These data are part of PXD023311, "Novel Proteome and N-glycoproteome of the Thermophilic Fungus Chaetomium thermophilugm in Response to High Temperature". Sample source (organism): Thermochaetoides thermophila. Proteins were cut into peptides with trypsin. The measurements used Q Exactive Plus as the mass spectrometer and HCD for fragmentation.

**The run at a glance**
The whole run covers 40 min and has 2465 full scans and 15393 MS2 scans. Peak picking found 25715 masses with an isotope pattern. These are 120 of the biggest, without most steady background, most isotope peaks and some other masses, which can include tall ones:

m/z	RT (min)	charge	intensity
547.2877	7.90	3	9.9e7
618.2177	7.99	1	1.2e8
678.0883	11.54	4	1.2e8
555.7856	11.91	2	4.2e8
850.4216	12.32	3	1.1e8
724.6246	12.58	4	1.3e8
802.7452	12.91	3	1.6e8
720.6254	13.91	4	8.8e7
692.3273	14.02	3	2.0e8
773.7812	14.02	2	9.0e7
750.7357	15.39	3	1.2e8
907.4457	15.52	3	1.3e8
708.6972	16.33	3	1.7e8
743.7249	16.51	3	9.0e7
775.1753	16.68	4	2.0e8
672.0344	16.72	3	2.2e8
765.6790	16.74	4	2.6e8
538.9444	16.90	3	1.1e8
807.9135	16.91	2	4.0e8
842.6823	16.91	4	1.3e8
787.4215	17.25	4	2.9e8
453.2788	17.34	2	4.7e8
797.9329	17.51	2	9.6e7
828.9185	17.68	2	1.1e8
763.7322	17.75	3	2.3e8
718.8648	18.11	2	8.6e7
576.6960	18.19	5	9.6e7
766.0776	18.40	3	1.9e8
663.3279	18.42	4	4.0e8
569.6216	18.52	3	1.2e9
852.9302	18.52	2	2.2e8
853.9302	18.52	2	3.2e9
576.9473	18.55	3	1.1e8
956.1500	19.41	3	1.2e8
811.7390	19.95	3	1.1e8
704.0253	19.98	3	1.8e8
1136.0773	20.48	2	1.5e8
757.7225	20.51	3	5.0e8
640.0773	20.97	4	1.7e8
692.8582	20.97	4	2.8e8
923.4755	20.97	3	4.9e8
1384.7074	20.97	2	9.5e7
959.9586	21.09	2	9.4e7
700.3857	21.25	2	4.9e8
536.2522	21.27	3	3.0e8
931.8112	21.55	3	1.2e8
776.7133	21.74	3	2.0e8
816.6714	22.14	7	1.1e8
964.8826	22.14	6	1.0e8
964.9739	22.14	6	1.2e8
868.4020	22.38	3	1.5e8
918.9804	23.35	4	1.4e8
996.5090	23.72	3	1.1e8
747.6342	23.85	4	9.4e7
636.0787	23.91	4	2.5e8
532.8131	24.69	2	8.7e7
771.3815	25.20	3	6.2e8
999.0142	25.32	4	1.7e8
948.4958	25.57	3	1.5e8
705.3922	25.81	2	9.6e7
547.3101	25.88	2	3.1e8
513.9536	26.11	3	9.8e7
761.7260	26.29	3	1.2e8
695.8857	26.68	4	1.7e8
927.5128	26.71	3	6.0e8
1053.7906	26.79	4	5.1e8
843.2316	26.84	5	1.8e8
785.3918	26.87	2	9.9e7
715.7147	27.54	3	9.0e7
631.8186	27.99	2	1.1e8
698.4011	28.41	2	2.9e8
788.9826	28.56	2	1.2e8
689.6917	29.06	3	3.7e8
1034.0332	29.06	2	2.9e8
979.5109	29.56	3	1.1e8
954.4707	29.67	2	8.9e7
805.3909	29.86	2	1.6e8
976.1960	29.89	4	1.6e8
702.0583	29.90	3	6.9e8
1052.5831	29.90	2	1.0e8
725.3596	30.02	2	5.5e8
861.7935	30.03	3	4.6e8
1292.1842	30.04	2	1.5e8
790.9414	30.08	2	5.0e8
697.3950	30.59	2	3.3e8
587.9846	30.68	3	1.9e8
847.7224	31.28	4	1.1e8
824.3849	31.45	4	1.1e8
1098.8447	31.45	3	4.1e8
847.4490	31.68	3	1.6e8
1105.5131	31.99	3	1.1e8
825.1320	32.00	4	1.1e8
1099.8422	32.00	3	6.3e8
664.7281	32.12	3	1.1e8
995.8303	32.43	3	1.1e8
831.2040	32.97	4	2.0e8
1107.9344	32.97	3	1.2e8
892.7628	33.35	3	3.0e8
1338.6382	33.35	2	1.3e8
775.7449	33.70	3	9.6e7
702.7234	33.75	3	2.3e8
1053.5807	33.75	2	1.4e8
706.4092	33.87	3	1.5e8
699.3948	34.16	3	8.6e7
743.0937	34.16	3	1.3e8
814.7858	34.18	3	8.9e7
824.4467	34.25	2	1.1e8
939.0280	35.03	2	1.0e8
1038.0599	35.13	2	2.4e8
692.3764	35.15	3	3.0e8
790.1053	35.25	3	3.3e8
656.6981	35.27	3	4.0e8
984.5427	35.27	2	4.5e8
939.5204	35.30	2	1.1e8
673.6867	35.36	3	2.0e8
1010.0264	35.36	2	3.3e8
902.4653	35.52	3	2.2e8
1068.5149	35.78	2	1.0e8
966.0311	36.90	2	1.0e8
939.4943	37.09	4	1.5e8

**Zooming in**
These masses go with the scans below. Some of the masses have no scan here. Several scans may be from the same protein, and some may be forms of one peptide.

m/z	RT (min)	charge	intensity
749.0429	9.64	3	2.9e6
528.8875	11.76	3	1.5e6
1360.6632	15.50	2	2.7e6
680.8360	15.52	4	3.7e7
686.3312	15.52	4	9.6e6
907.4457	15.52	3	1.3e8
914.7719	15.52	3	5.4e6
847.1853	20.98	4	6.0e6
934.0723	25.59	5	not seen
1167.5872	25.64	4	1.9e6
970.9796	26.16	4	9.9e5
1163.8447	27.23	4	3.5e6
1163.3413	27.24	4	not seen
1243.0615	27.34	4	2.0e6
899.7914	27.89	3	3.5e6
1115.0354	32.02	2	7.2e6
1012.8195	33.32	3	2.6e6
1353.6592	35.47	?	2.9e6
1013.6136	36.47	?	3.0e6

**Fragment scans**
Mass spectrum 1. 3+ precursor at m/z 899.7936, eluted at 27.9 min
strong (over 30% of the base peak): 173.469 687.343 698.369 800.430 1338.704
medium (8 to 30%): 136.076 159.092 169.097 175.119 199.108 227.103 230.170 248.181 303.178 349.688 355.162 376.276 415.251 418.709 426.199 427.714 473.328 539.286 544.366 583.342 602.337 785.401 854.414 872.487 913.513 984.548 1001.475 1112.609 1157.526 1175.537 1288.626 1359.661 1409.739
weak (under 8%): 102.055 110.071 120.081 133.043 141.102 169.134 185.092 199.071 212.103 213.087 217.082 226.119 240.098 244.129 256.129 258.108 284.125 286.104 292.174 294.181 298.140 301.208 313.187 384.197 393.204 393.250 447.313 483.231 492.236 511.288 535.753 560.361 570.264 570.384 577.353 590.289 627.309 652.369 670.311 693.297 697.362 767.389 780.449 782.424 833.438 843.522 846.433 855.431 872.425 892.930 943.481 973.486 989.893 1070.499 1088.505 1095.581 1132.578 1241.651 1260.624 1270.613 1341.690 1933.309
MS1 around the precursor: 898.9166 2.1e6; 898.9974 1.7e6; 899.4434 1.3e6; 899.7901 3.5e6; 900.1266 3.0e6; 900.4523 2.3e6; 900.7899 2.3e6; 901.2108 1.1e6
Top hit: (+229.16)-ANPADSSESSLAPEQALLPSAEQR
Confidence: 0.99
Protein: BTB domain-containing protein (CTHT_0050450, G0SD17, Chaetomium thermophilum)
Annotation: E immonium = 102.055, PA-CO internal = 141.102, PA internal = 169.097, y1 = 175.119, PS internal = 185.092, SE-H2O internal = 199.071, PE-CO internal = 199.108, NP internal = 212.103, SE internal = 217.082, PE internal = 227.103, tag ion = 230.170, EQ-H2O internal = 240.098, PSA internal = 256.129, EQ internal = 258.108, PAD internal = 284.125, APE internal = 298.140, b1 = 301.208, y2 = 303.178, QAL internal = 313.187, PEQ internal = 355.162, b2 = 415.251, APEQ internal = 426.199, PEQAL internal = 539.286, b4 = 583.342, y5 = 590.289, PEQALL internal = 652.369, y6-NH3 = 670.311, y6 = 687.343, b5 = 698.369, b6-H2O = 767.389, y7-H2O = 782.424, b6 = 785.401, y7 = 800.430, b7-H2O = 854.414, b7 = 872.425, y8 = 913.513, a8 = 973.486, y9 = 984.548, b8 = 1001.475, b9-H2O = 1070.499, b9 = 1088.505, y10-NH3 = 1095.581, y10 = 1112.609, b10-H2O = 1157.526, b10 = 1175.537, y11 = 1241.651, a11 = 1260.624, b11-H2O = 1270.613, b11 = 1288.626, y12 = 1338.704, b12 = 1359.661, y13 = 1409.739

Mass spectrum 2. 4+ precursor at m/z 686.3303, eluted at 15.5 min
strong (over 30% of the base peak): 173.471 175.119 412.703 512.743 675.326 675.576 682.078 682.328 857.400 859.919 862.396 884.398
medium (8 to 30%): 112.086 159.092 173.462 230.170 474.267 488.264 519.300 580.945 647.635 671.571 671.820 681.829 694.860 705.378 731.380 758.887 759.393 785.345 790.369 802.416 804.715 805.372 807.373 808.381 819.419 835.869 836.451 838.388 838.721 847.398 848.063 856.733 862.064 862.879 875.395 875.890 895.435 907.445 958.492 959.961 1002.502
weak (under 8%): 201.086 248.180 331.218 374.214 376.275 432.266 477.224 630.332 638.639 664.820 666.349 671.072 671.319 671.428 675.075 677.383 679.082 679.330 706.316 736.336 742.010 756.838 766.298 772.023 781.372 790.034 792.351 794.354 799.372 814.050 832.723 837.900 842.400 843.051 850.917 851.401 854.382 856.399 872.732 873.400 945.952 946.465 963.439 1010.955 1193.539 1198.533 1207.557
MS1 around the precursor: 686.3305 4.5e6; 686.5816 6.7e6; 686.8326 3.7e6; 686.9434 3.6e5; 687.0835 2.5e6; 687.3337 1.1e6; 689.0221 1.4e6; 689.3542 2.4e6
Top hit: unassigned

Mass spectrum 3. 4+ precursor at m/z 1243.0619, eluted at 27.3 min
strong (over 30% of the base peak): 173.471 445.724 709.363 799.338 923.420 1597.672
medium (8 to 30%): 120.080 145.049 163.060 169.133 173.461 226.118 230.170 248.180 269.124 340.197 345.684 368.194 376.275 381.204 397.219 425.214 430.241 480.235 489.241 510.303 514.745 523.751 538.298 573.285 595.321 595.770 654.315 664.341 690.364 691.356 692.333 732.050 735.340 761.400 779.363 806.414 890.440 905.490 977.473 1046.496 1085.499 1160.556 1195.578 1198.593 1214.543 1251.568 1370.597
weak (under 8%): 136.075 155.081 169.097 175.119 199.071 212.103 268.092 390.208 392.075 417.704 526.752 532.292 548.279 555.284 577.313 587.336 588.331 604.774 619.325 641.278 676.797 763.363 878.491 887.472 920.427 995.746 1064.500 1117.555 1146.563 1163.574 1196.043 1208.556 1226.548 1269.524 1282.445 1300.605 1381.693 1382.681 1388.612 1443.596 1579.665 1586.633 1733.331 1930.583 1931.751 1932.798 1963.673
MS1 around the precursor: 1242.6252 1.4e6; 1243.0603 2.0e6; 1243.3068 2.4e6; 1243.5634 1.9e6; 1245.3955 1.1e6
Top hit: no reliable match

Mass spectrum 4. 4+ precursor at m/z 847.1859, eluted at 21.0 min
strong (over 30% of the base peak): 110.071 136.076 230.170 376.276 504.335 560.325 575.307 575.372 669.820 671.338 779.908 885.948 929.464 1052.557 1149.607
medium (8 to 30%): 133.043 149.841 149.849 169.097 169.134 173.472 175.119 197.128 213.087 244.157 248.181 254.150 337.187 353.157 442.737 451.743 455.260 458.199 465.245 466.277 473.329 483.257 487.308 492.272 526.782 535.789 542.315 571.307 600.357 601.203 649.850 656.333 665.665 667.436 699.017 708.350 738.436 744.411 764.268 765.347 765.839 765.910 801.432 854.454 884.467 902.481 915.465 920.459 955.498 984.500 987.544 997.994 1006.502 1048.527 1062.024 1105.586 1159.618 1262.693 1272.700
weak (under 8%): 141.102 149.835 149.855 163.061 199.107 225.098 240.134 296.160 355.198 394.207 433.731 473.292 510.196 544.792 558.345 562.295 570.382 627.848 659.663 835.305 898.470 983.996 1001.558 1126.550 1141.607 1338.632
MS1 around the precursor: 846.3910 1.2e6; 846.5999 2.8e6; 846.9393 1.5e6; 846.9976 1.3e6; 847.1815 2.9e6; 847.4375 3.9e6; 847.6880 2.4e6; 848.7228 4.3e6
Top hit: (+229.16)-QLEQRPESTPYPDSHQLPPTPYQPPPR isolated at M+1
Confidence: 0.99
Protein: SANT SWI3, ADA2, N-coR and TFIIIB'' DNA-binding domain-containing protein (CTHT_0012090, G0S124, Chaetomium thermophilum)
Annotation: H immonium = 110.071, Y immonium = 136.076, y1 = 175.119, tag ion = 230.170, PPT internal = 296.160, SHQ internal = 353.157, y4 = 466.277, y9++ = 526.782, y10++ = 575.307, b3 = 600.357, b9++ = 649.850, b15+++ = 665.665, b16+++ = 708.350, b11++ = 779.908, y7 = 854.454, b13++ = 885.948, b14-H2O++ = 920.459, b14++ = 929.464, y8 = 955.498, b15++ = 997.994, y9 = 1052.557, b16++ = 1062.024, y10 = 1149.607, y11 = 1262.693

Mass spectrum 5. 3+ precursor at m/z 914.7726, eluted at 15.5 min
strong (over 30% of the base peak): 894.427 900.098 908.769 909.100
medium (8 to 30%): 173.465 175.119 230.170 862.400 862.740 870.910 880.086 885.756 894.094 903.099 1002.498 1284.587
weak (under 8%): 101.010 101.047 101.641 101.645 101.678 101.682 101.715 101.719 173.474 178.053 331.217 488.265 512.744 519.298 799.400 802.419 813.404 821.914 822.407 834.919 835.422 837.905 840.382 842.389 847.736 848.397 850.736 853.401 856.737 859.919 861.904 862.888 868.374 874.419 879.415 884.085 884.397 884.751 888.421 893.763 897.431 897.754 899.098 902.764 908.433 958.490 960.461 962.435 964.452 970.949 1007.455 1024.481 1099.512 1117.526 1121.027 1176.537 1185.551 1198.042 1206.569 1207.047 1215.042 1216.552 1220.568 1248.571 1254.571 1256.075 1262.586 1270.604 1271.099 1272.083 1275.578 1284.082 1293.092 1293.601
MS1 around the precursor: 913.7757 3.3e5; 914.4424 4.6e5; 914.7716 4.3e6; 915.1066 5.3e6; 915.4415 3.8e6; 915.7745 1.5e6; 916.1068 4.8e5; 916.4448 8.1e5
Top hit: no confident match

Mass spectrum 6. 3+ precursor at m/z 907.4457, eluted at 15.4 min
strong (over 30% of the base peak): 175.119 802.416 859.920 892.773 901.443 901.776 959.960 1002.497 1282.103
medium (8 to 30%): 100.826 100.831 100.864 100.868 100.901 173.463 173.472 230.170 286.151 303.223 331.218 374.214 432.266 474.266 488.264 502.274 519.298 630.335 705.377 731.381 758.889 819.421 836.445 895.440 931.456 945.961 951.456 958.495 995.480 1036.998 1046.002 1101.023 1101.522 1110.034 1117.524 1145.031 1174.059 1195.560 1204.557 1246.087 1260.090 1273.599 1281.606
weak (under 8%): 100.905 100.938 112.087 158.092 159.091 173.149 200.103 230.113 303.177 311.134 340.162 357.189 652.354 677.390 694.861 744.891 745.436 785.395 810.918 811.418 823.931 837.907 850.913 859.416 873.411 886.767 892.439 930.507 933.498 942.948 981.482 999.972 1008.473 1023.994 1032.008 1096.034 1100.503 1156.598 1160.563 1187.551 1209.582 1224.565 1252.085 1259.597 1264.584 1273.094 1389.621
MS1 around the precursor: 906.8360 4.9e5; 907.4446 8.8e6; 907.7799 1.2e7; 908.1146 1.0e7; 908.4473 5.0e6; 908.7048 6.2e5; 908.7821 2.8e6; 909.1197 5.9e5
Top hit: (+229.16)-TTSWNRPTGTGQSDAEATQQAQR
Confidence: 0.99
Protein: E3 ubiquitin-protein ligase RSP5 (RSP5, G0S9J5, Chaetomium thermophilum)
Annotation: R-NH3 immonium = 112.087, y1-NH3 = 158.092, W immonium = 159.091, y1 = 175.119, QA internal = 200.103, TQ internal = 230.113, tag ion = 230.170, y2-NH3 = 286.151, y2 = 303.177, a1 = 303.223, b1 = 331.218, y3-NH3 = 357.189, y3 = 374.214, b2 = 432.266, b6++ = 488.264, y4 = 502.274, b3 = 519.298, y5 = 630.335, b11++ = 694.861, b4 = 705.377, y6 = 731.381, b12++ = 758.889, y7-NH3 = 785.395, y7 = 802.416, b5 = 819.421, b14-H2O++ = 850.913, b14++ = 859.920, y17++ = 873.411, b15++ = 895.440, prec-H2O+++ = 901.443, prec-NH3+++ = 901.776, y8 = 931.456, y18-NH3++ = 942.948, y18++ = 951.456, b6-NH3 = 958.495, b16++ = 959.960, b17++ = 995.480, y19-NH3++ = 999.972, y9 = 1002.497, y19++ = 1008.473, b18-H2O++ = 1036.998, b18++ = 1046.002, y10-NH3 = 1100.503, b19-H2O++ = 1101.023, y20++ = 1101.522, b19++ = 1110.034, y10 = 1117.524, y21++ = 1145.031, b8-NH3 = 1156.598, b20++ = 1174.059, y22++ = 1195.560, y11 = 1204.557, b21++ = 1209.582, b22++ = 1273.599

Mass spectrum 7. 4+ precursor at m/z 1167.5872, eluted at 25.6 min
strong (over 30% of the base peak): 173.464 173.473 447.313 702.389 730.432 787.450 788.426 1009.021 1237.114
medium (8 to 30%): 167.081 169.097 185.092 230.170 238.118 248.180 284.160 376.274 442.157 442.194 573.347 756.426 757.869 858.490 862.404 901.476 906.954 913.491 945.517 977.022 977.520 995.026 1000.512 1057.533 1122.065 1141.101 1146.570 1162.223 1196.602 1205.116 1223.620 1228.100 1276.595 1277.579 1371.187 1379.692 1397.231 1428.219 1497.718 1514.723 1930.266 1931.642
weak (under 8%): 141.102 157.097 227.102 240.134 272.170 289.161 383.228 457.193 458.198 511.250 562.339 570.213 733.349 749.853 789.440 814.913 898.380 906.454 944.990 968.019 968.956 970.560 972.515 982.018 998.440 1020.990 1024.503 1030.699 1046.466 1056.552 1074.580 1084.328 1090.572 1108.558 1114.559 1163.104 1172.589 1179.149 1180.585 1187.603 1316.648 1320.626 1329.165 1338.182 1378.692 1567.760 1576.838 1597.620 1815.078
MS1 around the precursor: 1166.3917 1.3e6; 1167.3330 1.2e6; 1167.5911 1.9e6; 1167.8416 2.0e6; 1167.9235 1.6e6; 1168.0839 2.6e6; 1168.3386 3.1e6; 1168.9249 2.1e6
Top hit: (+229.16)-ETIEPNSM(+15.99)AK(+229.16)PESQPETEPSVVPSLPDNDQSAGPADAK(+229.16) isolated at M+1
Confidence: 0.98
Protein: BTB domain-containing protein (CTHT_0050450, G0SD17, Chaetomium thermophilum)
Annotation: PA-CO internal = 141.102, PS-CO internal = 157.097, PS-H2O internal = 167.081, PA internal = 169.097, PS internal = 185.092, EP internal = 227.102, tag ion = 230.170, PSV internal = 284.160, y1 = 376.274, PSVV internal = 383.228, PDND internal = 442.157, PESQ internal = 442.194, y2 = 447.313, PETE internal = 457.193, y3 = 562.339, PDNDQ internal = 570.213, b3 = 573.347, b4 = 702.389, y5 = 730.432, y13++ = 757.869, y6 = 787.450, b10++ = 788.426, y7 = 858.490, b12++ = 901.476, y16++ = 906.454, y16++ iso1 = 906.954, b6 = 913.491, b13++ = 944.990, y8 = 945.517, a7 = 972.515, b7 = 1000.512, b14++ = 1009.021, y9-NH3 = 1056.552, b15++ = 1057.533, b16++ = 1122.065, b17++ = 1172.589, b18-H2O++ = 1228.100, b18++ = 1237.114, y24-H2O++ = 1316.648, b20-NH3++ = 1320.626, b20++ = 1329.165, b21++ = 1378.692, b22++ = 1428.219, y27++ = 1497.718, y13 = 1514.723

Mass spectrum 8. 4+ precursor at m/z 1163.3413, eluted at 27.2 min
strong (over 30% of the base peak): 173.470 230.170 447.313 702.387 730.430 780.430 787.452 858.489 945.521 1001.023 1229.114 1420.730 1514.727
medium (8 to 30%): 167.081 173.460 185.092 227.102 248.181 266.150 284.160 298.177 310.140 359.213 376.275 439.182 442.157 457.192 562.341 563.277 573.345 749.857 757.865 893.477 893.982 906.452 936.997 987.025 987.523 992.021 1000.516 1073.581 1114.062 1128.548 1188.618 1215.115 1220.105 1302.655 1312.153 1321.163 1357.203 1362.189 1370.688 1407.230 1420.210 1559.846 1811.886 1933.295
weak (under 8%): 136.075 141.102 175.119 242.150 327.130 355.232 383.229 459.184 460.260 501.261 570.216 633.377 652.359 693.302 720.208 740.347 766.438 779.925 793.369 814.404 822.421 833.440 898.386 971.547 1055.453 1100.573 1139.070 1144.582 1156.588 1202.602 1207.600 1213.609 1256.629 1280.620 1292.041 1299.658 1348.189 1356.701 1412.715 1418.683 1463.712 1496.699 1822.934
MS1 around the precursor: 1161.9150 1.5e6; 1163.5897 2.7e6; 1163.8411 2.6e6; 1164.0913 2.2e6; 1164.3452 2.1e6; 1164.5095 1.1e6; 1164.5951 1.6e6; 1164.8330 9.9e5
Top hit: (+229.16)-ETIEPNSMAK(+229.16)PESQPETEPSVVPSLPDNDQSAGPADAK(+229.16)
Confidence: 0.99
Protein: BTB domain-containing protein (CTHT_0050450, G0SD17, Chaetomium thermophilum)
Annotation: PS-H2O internal = 167.081, PS internal = 185.092, EP internal = 227.102, tag ion = 230.170, PSV-H2O internal = 266.150, PSV internal = 284.160, PSL internal = 298.177, PDN internal = 327.130, b1 = 359.213, y1 = 376.275, PSVV internal = 383.229, PDND internal = 442.157, y2 = 447.313, PETE internal = 457.192, b2 = 460.260, y3 = 562.341, PDNDQ internal = 570.216, b3 = 573.345, y4 = 633.377, b4 = 702.387, y5 = 730.430, y13++ = 757.865, b10++ = 780.430, y6 = 787.452, y14++ = 814.404, y7 = 858.489, b12++ = 893.477, b12++ iso1 = 893.982, y16++ = 906.452, b13++ = 936.997, y8 = 945.521, b14-H2O++ = 992.021, b7 = 1000.516, b14++ = 1001.023, y9 = 1073.581, b16++ = 1114.062, y10 = 1188.618, b9 = 1202.602, b18-H2O++ = 1220.105, b18++ = 1229.114, y11 = 1302.655, b20-H2O++ = 1312.153, b20++ = 1321.163, b21-NH3++ = 1362.189, b21++ = 1370.688, y13 = 1514.727, b10 = 1559.846, y16 = 1811.886

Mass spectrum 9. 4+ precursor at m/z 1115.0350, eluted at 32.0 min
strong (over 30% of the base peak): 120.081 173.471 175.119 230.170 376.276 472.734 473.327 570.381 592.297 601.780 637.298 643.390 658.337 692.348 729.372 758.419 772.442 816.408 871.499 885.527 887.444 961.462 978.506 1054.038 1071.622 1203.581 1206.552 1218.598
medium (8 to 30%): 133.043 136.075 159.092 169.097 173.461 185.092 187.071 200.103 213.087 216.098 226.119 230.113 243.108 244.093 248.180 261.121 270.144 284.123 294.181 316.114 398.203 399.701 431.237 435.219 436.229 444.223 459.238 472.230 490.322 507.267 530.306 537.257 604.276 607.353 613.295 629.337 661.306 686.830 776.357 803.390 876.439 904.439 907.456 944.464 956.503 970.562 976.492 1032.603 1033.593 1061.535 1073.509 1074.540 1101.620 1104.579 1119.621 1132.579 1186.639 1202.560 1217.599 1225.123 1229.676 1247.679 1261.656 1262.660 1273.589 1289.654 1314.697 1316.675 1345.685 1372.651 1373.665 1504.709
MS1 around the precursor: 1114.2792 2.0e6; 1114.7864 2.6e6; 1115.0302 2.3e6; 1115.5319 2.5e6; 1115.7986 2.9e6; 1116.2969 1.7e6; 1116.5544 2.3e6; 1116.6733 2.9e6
Top hit: (+229.16)-NDAQASAGEEAVMAPATQSQYPPVPDATDQDTVLDIVQQR isolated at M+1
Confidence: 0.45
Alternative assignments: (+229.16)-NDAQASAGEEAVMAPATQ(+0.98)SQYPPVPDATDQDTVLDIVQQR [0.30]; (+229.16)-NDAQASAGEEAVMAPATQSQ(+0.98)YPPVPDATDQDTVLDIVQQR [0.25]
Either deamidation, or the instrument picked a heavier isotope.
Protein: SANT SWI3, ADA2, N-coR and TFIIIB'' DNA-binding domain-containing protein (CTHT_0012090, G0S124, Chaetomium thermophilum)
Annotation for the leading candidate: Y immonium = 136.075, y1 = 175.119, SAG internal = 216.098, ASA internal = 230.113, tag ion = 230.170, PAT internal = 270.144, PDA internal = 284.123, PPV internal = 294.181, GEE internal = 316.114, PATQ internal = 398.203, y3 = 431.237, b2 = 459.238, y4 = 530.306, PATQSQ internal = 613.295, y5 = 643.390, b4 = 658.337, b5 = 729.372, y6 = 758.419, b6 = 816.408, y7 = 871.499, b7 = 887.444, y16++ = 907.456, b8 = 944.464, y8 = 970.562, y19++ = 1054.038, y9 = 1071.622, b9 = 1073.509, y10 = 1186.639, b10 = 1202.560, b11 = 1273.589, y11 = 1314.697, b12 = 1372.651, b12 iso1 = 1373.665

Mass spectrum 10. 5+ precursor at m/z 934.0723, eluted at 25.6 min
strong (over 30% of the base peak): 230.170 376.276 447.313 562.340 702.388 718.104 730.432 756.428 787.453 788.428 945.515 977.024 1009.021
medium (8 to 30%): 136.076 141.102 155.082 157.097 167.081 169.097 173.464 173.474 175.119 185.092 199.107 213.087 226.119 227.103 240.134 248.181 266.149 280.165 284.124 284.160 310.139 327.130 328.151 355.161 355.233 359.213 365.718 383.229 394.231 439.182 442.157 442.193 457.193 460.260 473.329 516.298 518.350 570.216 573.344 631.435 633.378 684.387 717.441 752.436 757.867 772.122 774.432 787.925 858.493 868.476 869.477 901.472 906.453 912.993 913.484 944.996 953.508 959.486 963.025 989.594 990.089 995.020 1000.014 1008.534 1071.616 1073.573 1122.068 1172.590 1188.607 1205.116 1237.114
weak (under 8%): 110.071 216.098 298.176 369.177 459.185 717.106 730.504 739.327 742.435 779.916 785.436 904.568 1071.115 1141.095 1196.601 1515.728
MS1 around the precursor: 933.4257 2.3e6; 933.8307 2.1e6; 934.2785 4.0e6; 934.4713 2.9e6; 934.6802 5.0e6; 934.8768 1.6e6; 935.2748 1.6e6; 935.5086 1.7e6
Compared with scan 8, this peptide measures about 15.99 Da heavier. Recurring here: that scan's y5, y6, y7, y8, y9, y10, y13++ and y16++. Moved by the same mass, divided by the ion's charge: that scan's b10++ to 788.428, b12++ to 901.472, b13++ to 944.996, b14++ to 1009.021, b16++ to 1122.068.
Top hit: (+229.16)-ETIEPNSM(+15.99)AK(+229.16)PESQPETEPSVVPSLPDNDQSAGPADAK(+229.16)
Confidence: 0.99
Protein: BTB domain-containing protein (CTHT_0050450, G0SD17, Chaetomium thermophilum)
Annotation: PA-CO internal = 141.102, GP internal = 155.082, PS-CO internal = 157.097, PS-H2O internal = 167.081, PA internal = 169.097, PS internal = 185.092, EP-CO internal = 199.107, PD internal = 213.087, SQ internal = 216.098, QP internal = 226.119, EP internal = 227.103, tag ion = 230.170, PSV-H2O internal = 266.149, PSL-H2O internal = 280.165, PAD internal = 284.124, PSV internal = 284.160, PSL internal = 298.176, PET-H2O internal = 310.139, PDN internal = 327.130, PET internal = 328.151, QPE internal = 355.161, b1 = 359.213, y5++ = 365.718, y1 = 376.276, PSVV internal = 383.229, y6++ = 394.231, PDND internal = 442.157, PESQ internal = 442.193, y2 = 447.313, PETE internal = 457.193, b2 = 460.260, y3 = 562.340, PDNDQ internal = 570.216, b3 = 573.344, y4 = 633.378, b4 = 702.388, y5 = 730.432, y13++ = 757.867, b10-NH3++ = 779.916, y6 = 787.453, b10++ = 788.428, y7 = 858.493, b12++ = 901.472, y16++ = 906.453, b6 = 913.484, b13++ = 944.996, y8 = 945.515, b14-H2O++ = 1000.014, b14++ = 1009.021, y9 = 1073.573, b16++ = 1122.068, b17++ = 1172.590, y10 = 1188.607, b18++ = 1237.114

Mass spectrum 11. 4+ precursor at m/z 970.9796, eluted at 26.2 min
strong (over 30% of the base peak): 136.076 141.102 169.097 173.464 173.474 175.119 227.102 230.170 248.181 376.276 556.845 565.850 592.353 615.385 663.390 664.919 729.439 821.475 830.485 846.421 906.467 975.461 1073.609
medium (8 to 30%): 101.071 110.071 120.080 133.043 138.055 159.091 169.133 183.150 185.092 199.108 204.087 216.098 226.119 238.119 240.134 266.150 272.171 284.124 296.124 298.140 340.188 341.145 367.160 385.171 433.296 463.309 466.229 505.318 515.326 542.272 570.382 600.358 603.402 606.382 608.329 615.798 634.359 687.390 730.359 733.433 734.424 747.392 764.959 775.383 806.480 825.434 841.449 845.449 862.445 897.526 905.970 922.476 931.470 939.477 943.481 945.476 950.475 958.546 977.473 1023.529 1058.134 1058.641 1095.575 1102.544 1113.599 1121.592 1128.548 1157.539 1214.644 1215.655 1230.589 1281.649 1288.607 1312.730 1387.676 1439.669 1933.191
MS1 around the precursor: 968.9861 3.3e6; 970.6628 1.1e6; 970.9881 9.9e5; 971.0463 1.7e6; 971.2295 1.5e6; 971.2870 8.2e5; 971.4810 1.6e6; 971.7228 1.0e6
Top hit: (+229.16)-APTM(+15.99)EAPSAEMTTVSSSQETSAEPAAPELAASEK(+229.16)
Confidence: 0.90
Protein: BTB domain-containing protein (CTHT_0050450, G0SD17, Chaetomium thermophilum)
Annotation: Q immonium = 101.071, tag ion = 230.170, PAA internal = 240.134, EAP internal = 298.140, PEL internal = 340.188, y1 = 376.276, EAPS internal = 385.171, PAAPE internal = 466.229, y2 = 505.318, y3 = 592.353, y4 = 663.390, y5 = 734.424, a5 = 747.392, b5 = 775.383, y6-NH3 = 830.485, b6 = 846.421, y16-H2O++ = 906.467, b7 = 943.481, y7-H2O = 958.546, y8 = 1073.609, y10 = 1215.655, b10 = 1230.589, y11 = 1312.730

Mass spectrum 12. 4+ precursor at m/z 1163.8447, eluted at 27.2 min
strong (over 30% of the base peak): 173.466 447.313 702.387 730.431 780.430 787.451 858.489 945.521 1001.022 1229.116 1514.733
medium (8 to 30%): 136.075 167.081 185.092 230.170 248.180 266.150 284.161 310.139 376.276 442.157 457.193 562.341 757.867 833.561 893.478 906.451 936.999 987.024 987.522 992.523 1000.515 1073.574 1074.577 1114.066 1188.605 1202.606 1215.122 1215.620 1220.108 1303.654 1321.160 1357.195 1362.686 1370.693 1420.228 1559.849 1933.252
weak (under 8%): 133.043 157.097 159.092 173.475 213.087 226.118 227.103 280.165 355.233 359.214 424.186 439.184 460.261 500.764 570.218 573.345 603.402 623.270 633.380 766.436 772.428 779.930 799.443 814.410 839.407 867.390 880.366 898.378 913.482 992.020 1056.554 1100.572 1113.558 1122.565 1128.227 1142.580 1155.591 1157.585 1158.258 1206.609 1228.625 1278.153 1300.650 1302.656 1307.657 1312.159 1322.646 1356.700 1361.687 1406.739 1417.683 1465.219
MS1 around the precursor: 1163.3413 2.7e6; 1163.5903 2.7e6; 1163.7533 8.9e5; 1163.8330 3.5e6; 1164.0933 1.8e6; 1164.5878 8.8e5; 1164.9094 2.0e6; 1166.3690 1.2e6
Top hit: (+229.16)-ETIEPNSMAK(+229.16)PESQPETEPSVVPSLPDNDQSAGPADAK(+229.16) isolated at M+2
Confidence: 0.99
Protein: BTB domain-containing protein (CTHT_0050450, G0SD17, Chaetomium thermophilum)
Annotation: PS-CO internal = 157.097, PS-H2O internal = 167.081, PS internal = 185.092, PD internal = 213.087, QP internal = 226.118, EP internal = 227.103, tag ion = 230.170, PSV-H2O internal = 266.150, PSV internal = 284.161, b1 = 359.214, y1 = 376.276, PDND internal = 442.157, y2 = 447.313, PETE internal = 457.193, b2 = 460.261, y3 = 562.341, PDNDQ internal = 570.218, b3 = 573.345, y4 = 633.380, b4 = 702.387, y5 = 730.431, y13++ = 757.867, b10++ = 780.430, y6 = 787.451, b5 = 799.443, y14++ = 814.410, y7 = 858.489, b12++ = 893.478, y16++ = 906.451, b6 = 913.482, b13++ = 936.999, y8 = 945.521, b14-H2O++ = 992.020, b14-H2O++ iso1 = 992.523, b7 = 1000.515, b14++ = 1001.022, y9-NH3 = 1056.554, y9 = 1073.574, y9 iso1 = 1074.577, b16++ = 1114.066, b17-H2O++ = 1155.591, y10 = 1188.605, b18-H2O++ = 1220.108, b18++ = 1229.116, y11 = 1302.656, y11 iso1 = 1303.654, b20-H2O++ = 1312.159, b20++ = 1321.160, b21-H2O++ = 1361.687, b21++ = 1370.693, y12 = 1417.683, b22++ = 1420.228, y13 = 1514.733, b10 = 1559.849

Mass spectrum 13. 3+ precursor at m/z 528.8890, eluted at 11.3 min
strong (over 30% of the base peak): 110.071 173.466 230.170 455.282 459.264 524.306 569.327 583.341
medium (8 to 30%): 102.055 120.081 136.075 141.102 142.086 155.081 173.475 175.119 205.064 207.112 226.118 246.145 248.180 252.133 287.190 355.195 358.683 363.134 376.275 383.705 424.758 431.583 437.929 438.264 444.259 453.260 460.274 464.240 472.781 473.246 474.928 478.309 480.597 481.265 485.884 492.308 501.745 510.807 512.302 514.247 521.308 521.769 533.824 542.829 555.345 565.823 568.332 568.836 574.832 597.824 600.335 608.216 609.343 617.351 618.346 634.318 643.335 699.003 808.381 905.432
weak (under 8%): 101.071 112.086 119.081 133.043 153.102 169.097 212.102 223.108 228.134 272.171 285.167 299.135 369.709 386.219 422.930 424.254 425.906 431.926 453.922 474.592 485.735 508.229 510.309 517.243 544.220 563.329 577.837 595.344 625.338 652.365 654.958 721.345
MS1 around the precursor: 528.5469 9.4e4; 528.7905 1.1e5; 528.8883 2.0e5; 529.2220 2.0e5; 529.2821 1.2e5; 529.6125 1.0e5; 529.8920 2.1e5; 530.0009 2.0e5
Top hit: (+229.16)-GPAGGMGGMGGMGGMM
Confidence: 0.85
Protein: Mitochondrial heat shock protein 60-like protein (CTHT_0006080, G0RYB3, Chaetomium thermophilum)
Annotation: tag ion = 230.170, b1 = 287.190, b3 = 455.282, b4 = 512.302, b5 = 569.327

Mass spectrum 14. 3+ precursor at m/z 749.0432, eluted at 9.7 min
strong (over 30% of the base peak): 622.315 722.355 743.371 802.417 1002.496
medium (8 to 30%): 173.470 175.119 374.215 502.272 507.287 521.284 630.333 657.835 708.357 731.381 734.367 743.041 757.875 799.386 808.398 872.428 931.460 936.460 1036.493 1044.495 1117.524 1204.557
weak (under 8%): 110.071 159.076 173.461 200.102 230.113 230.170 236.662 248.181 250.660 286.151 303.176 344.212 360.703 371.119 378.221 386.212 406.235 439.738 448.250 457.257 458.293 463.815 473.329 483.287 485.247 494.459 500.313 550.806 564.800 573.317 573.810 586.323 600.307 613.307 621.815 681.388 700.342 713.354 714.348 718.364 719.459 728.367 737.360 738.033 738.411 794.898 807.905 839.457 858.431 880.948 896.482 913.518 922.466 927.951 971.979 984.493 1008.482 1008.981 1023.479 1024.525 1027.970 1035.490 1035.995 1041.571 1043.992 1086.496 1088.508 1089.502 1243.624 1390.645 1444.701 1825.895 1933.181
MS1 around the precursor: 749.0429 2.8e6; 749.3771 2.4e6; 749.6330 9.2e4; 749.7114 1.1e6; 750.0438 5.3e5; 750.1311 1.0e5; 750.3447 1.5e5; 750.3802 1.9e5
Compared with scan 6, this peptide measures about 475.21 Da lighter. Shared peaks include scan 6's y4, y5, y6, y7, y8, y9, y10 and y11. Shifted by that mass, divided by the ion's charge: scan 6's b5 to 344.212 (b1 here), b6++ to 250.660 (b2++ here), b11++ to 457.257 (b7++ here), b12++ to 521.284 (b8++ here), b14++ to 622.315 (b10++ here).
Top hit: (+229.16)-NRPTGTGQSDAEATQQAQR
Confidence: 0.99
Protein: E3 ubiquitin-protein ligase RSP5 (RSP5, G0S9J5, Chaetomium thermophilum)
Annotation: TG internal = 159.076, y1 = 175.119, QA internal = 200.102, TQ internal = 230.113, tag ion = 230.170, b2++ = 250.660, y2-NH3 = 286.151, y2 = 303.176, b1 = 344.212, y3 = 374.215, b5++ = 378.221, b7-H2O++ = 448.250, b7++ = 457.257, b2-NH3 = 483.287, y4-NH3 = 485.247, b2 = 500.313, y4 = 502.272, b8++ = 521.284, b9++ = 564.800, y5-NH3 = 613.307, b10++ = 622.315, y5 = 630.333, b11++ = 657.835, b4-NH3 = 681.388, b12-H2O++ = 713.354, y6-NH3 = 714.348, b12++ = 722.355, y6 = 731.381, b5-NH3 = 738.411, prec-H2O+++ = 743.041, prec-NH3+++ = 743.371, b13++ = 757.875, b14-H2O++ = 799.386, y7 = 802.417, b14++ = 808.398, b6-NH3 = 839.457, b15++ = 872.428, b7-NH3 = 896.482, b16-NH3++ = 927.951, y8 = 931.460, b16++ = 936.460, b17++ = 971.979, y9-H2O = 984.493, y9 = 1002.496, b18++ = 1035.995, b18++ iso1 = 1036.493, b8 = 1041.571, y10 = 1117.524, y11 = 1204.557, b10 = 1243.624

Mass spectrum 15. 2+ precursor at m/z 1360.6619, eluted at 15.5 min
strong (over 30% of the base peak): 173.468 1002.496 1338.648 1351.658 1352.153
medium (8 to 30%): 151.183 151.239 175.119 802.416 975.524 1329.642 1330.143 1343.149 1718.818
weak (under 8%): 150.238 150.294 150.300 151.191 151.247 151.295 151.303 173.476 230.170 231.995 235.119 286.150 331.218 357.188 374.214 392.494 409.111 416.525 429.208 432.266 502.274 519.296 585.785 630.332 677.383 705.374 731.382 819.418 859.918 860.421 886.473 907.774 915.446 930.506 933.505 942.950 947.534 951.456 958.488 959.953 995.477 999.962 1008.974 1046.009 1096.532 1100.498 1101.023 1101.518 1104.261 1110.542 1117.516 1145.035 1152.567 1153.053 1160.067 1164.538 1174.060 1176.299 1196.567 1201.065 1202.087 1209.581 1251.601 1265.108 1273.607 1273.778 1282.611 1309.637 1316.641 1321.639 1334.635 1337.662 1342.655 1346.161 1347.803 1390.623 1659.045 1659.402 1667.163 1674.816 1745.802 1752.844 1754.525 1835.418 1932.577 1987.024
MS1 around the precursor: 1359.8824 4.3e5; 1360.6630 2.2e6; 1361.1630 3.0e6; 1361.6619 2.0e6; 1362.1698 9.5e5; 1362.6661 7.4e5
The same neutral mass as scan 6, in a different charge state and at about the same time. Shared peaks include scan 6's y5, y6, y7, y9, y10, y18++, y20++ and y21++.
Top hit: (+229.16)-TTSWNRPTGTGQSDAEATQQAQR
Confidence: 0.99
Protein: E3 ubiquitin-protein ligase RSP5 (RSP5, G0S9J5, Chaetomium thermophilum)
Annotation: y1 = 175.119, tag ion = 230.170, y2-NH3 = 286.150, b1 = 331.218, y3-NH3 = 357.188, y3 = 374.214, ATQQ internal = 429.208, b2 = 432.266, y4 = 502.274, b3 = 519.296, y5 = 630.332, a4 = 677.383, b4 = 705.374, y6 = 731.382, y7 = 802.416, b5 = 819.418, b14++ = 859.918, b14++ iso1 = 860.421, y18-NH3++ = 942.950, y18++ = 951.456, b6-NH3 = 958.488, b16++ = 959.953, b6 = 975.524, b17++ = 995.477, y19-NH3++ = 999.962, y9 = 1002.496, b18++ = 1046.009, y10-NH3 = 1100.498, b19-H2O++ = 1101.023, y20++ = 1101.518, y10 = 1117.516, y21++ = 1145.035, b20++ = 1174.060, b21-NH3++ = 1201.065, b21++ = 1209.581, b22++ = 1273.607, prec-H2O++ = 1351.658, prec-NH3++ = 1352.153, b14 = 1718.818, y17 = 1745.802

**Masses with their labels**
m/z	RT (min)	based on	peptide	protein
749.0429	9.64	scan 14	(+229.16)-NRPTGTGQSDAEATQQAQR	RSP5
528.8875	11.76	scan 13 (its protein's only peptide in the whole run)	(+229.16)-GPAGGMGGMGGMGGMM	Mitochondrial heat shock protein 60-like protein (G0RYB3) (rests on one peptide)
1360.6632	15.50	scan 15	(+229.16)-TTSWNRPTGTGQSDAEATQQAQR	RSP5
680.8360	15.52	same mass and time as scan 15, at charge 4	(+229.16)-TTSWNRPTGTGQSDAEATQQAQR	RSP5
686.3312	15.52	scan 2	unlabelled	-
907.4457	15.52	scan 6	(+229.16)-TTSWNRPTGTGQSDAEATQQAQR	RSP5
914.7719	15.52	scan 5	unlabelled	-
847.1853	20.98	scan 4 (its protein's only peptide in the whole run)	(+229.16)-QLEQRPESTPYPDSHQLPPTPYQPPPR isolated at M+1	SANT SWI3, ADA2, N-coR and TFIIIB'' DNA-binding domain-containing protein (G0S124) (rests on one peptide)
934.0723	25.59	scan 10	(+229.16)-ETIEPNSM(+15.99)AK(+229.16)PESQPETEPSVVPSLPDNDQSAGPADAK(+229.16)	BTB domain-containing protein (G0SD17)
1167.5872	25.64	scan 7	(+229.16)-ETIEPNSM(+15.99)AK(+229.16)PESQPETEPSVVPSLPDNDQSAGPADAK(+229.16) isolated at M+1	BTB domain-containing protein (G0SD17)
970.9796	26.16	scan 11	(+229.16)-APTM(+15.99)EAPSAEMTTVSSSQETSAEPAAPELAASEK(+229.16)	BTB domain-containing protein (G0SD17)
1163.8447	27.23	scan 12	(+229.16)-ETIEPNSMAK(+229.16)PESQPETEPSVVPSLPDNDQSAGPADAK(+229.16) isolated at M+2	BTB domain-containing protein (G0SD17)
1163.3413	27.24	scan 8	(+229.16)-ETIEPNSMAK(+229.16)PESQPETEPSVVPSLPDNDQSAGPADAK(+229.16)	BTB domain-containing protein (G0SD17)
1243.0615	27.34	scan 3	unlabelled	-
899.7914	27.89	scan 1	(+229.16)-ANPADSSESSLAPEQALLPSAEQR	BTB domain-containing protein (G0SD17)
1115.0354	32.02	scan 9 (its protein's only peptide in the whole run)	(+229.16)-NDAQASAGEEAVMAPATQSQYPPVPDATDQDTVLDIVQQR isolated at M+1 (uncertain)	SANT SWI3, ADA2, N-coR and TFIIIB'' DNA-binding domain-containing protein (G0S124) (rests on one peptide)
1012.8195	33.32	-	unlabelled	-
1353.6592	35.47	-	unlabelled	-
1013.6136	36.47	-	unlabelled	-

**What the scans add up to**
- Scans 1, 7, 8, 10, 11 and 12: 3 peptides of BTB domain-containing protein (CTHT_0050450, G0SD17, Chaetomium thermophilum). These scans cover residues 572-605, 633-656 and 1031-1068 of its 1169 residues.
- Scans 4 and 9: 2 peptides of SANT SWI3, ADA2, N-coR and TFIIIB'' DNA-binding domain-containing protein (CTHT_0012090, G0S124, Chaetomium thermophilum). These scans cover residues 500-526 and 596-635 of its 831 residues.
- Scans 6, 14 and 15: 2 peptides of E3 ubiquitin-protein ligase RSP5 (RSP5, G0S9J5, Chaetomium thermophilum). These scans cover residues 272-294 of its 820 residues.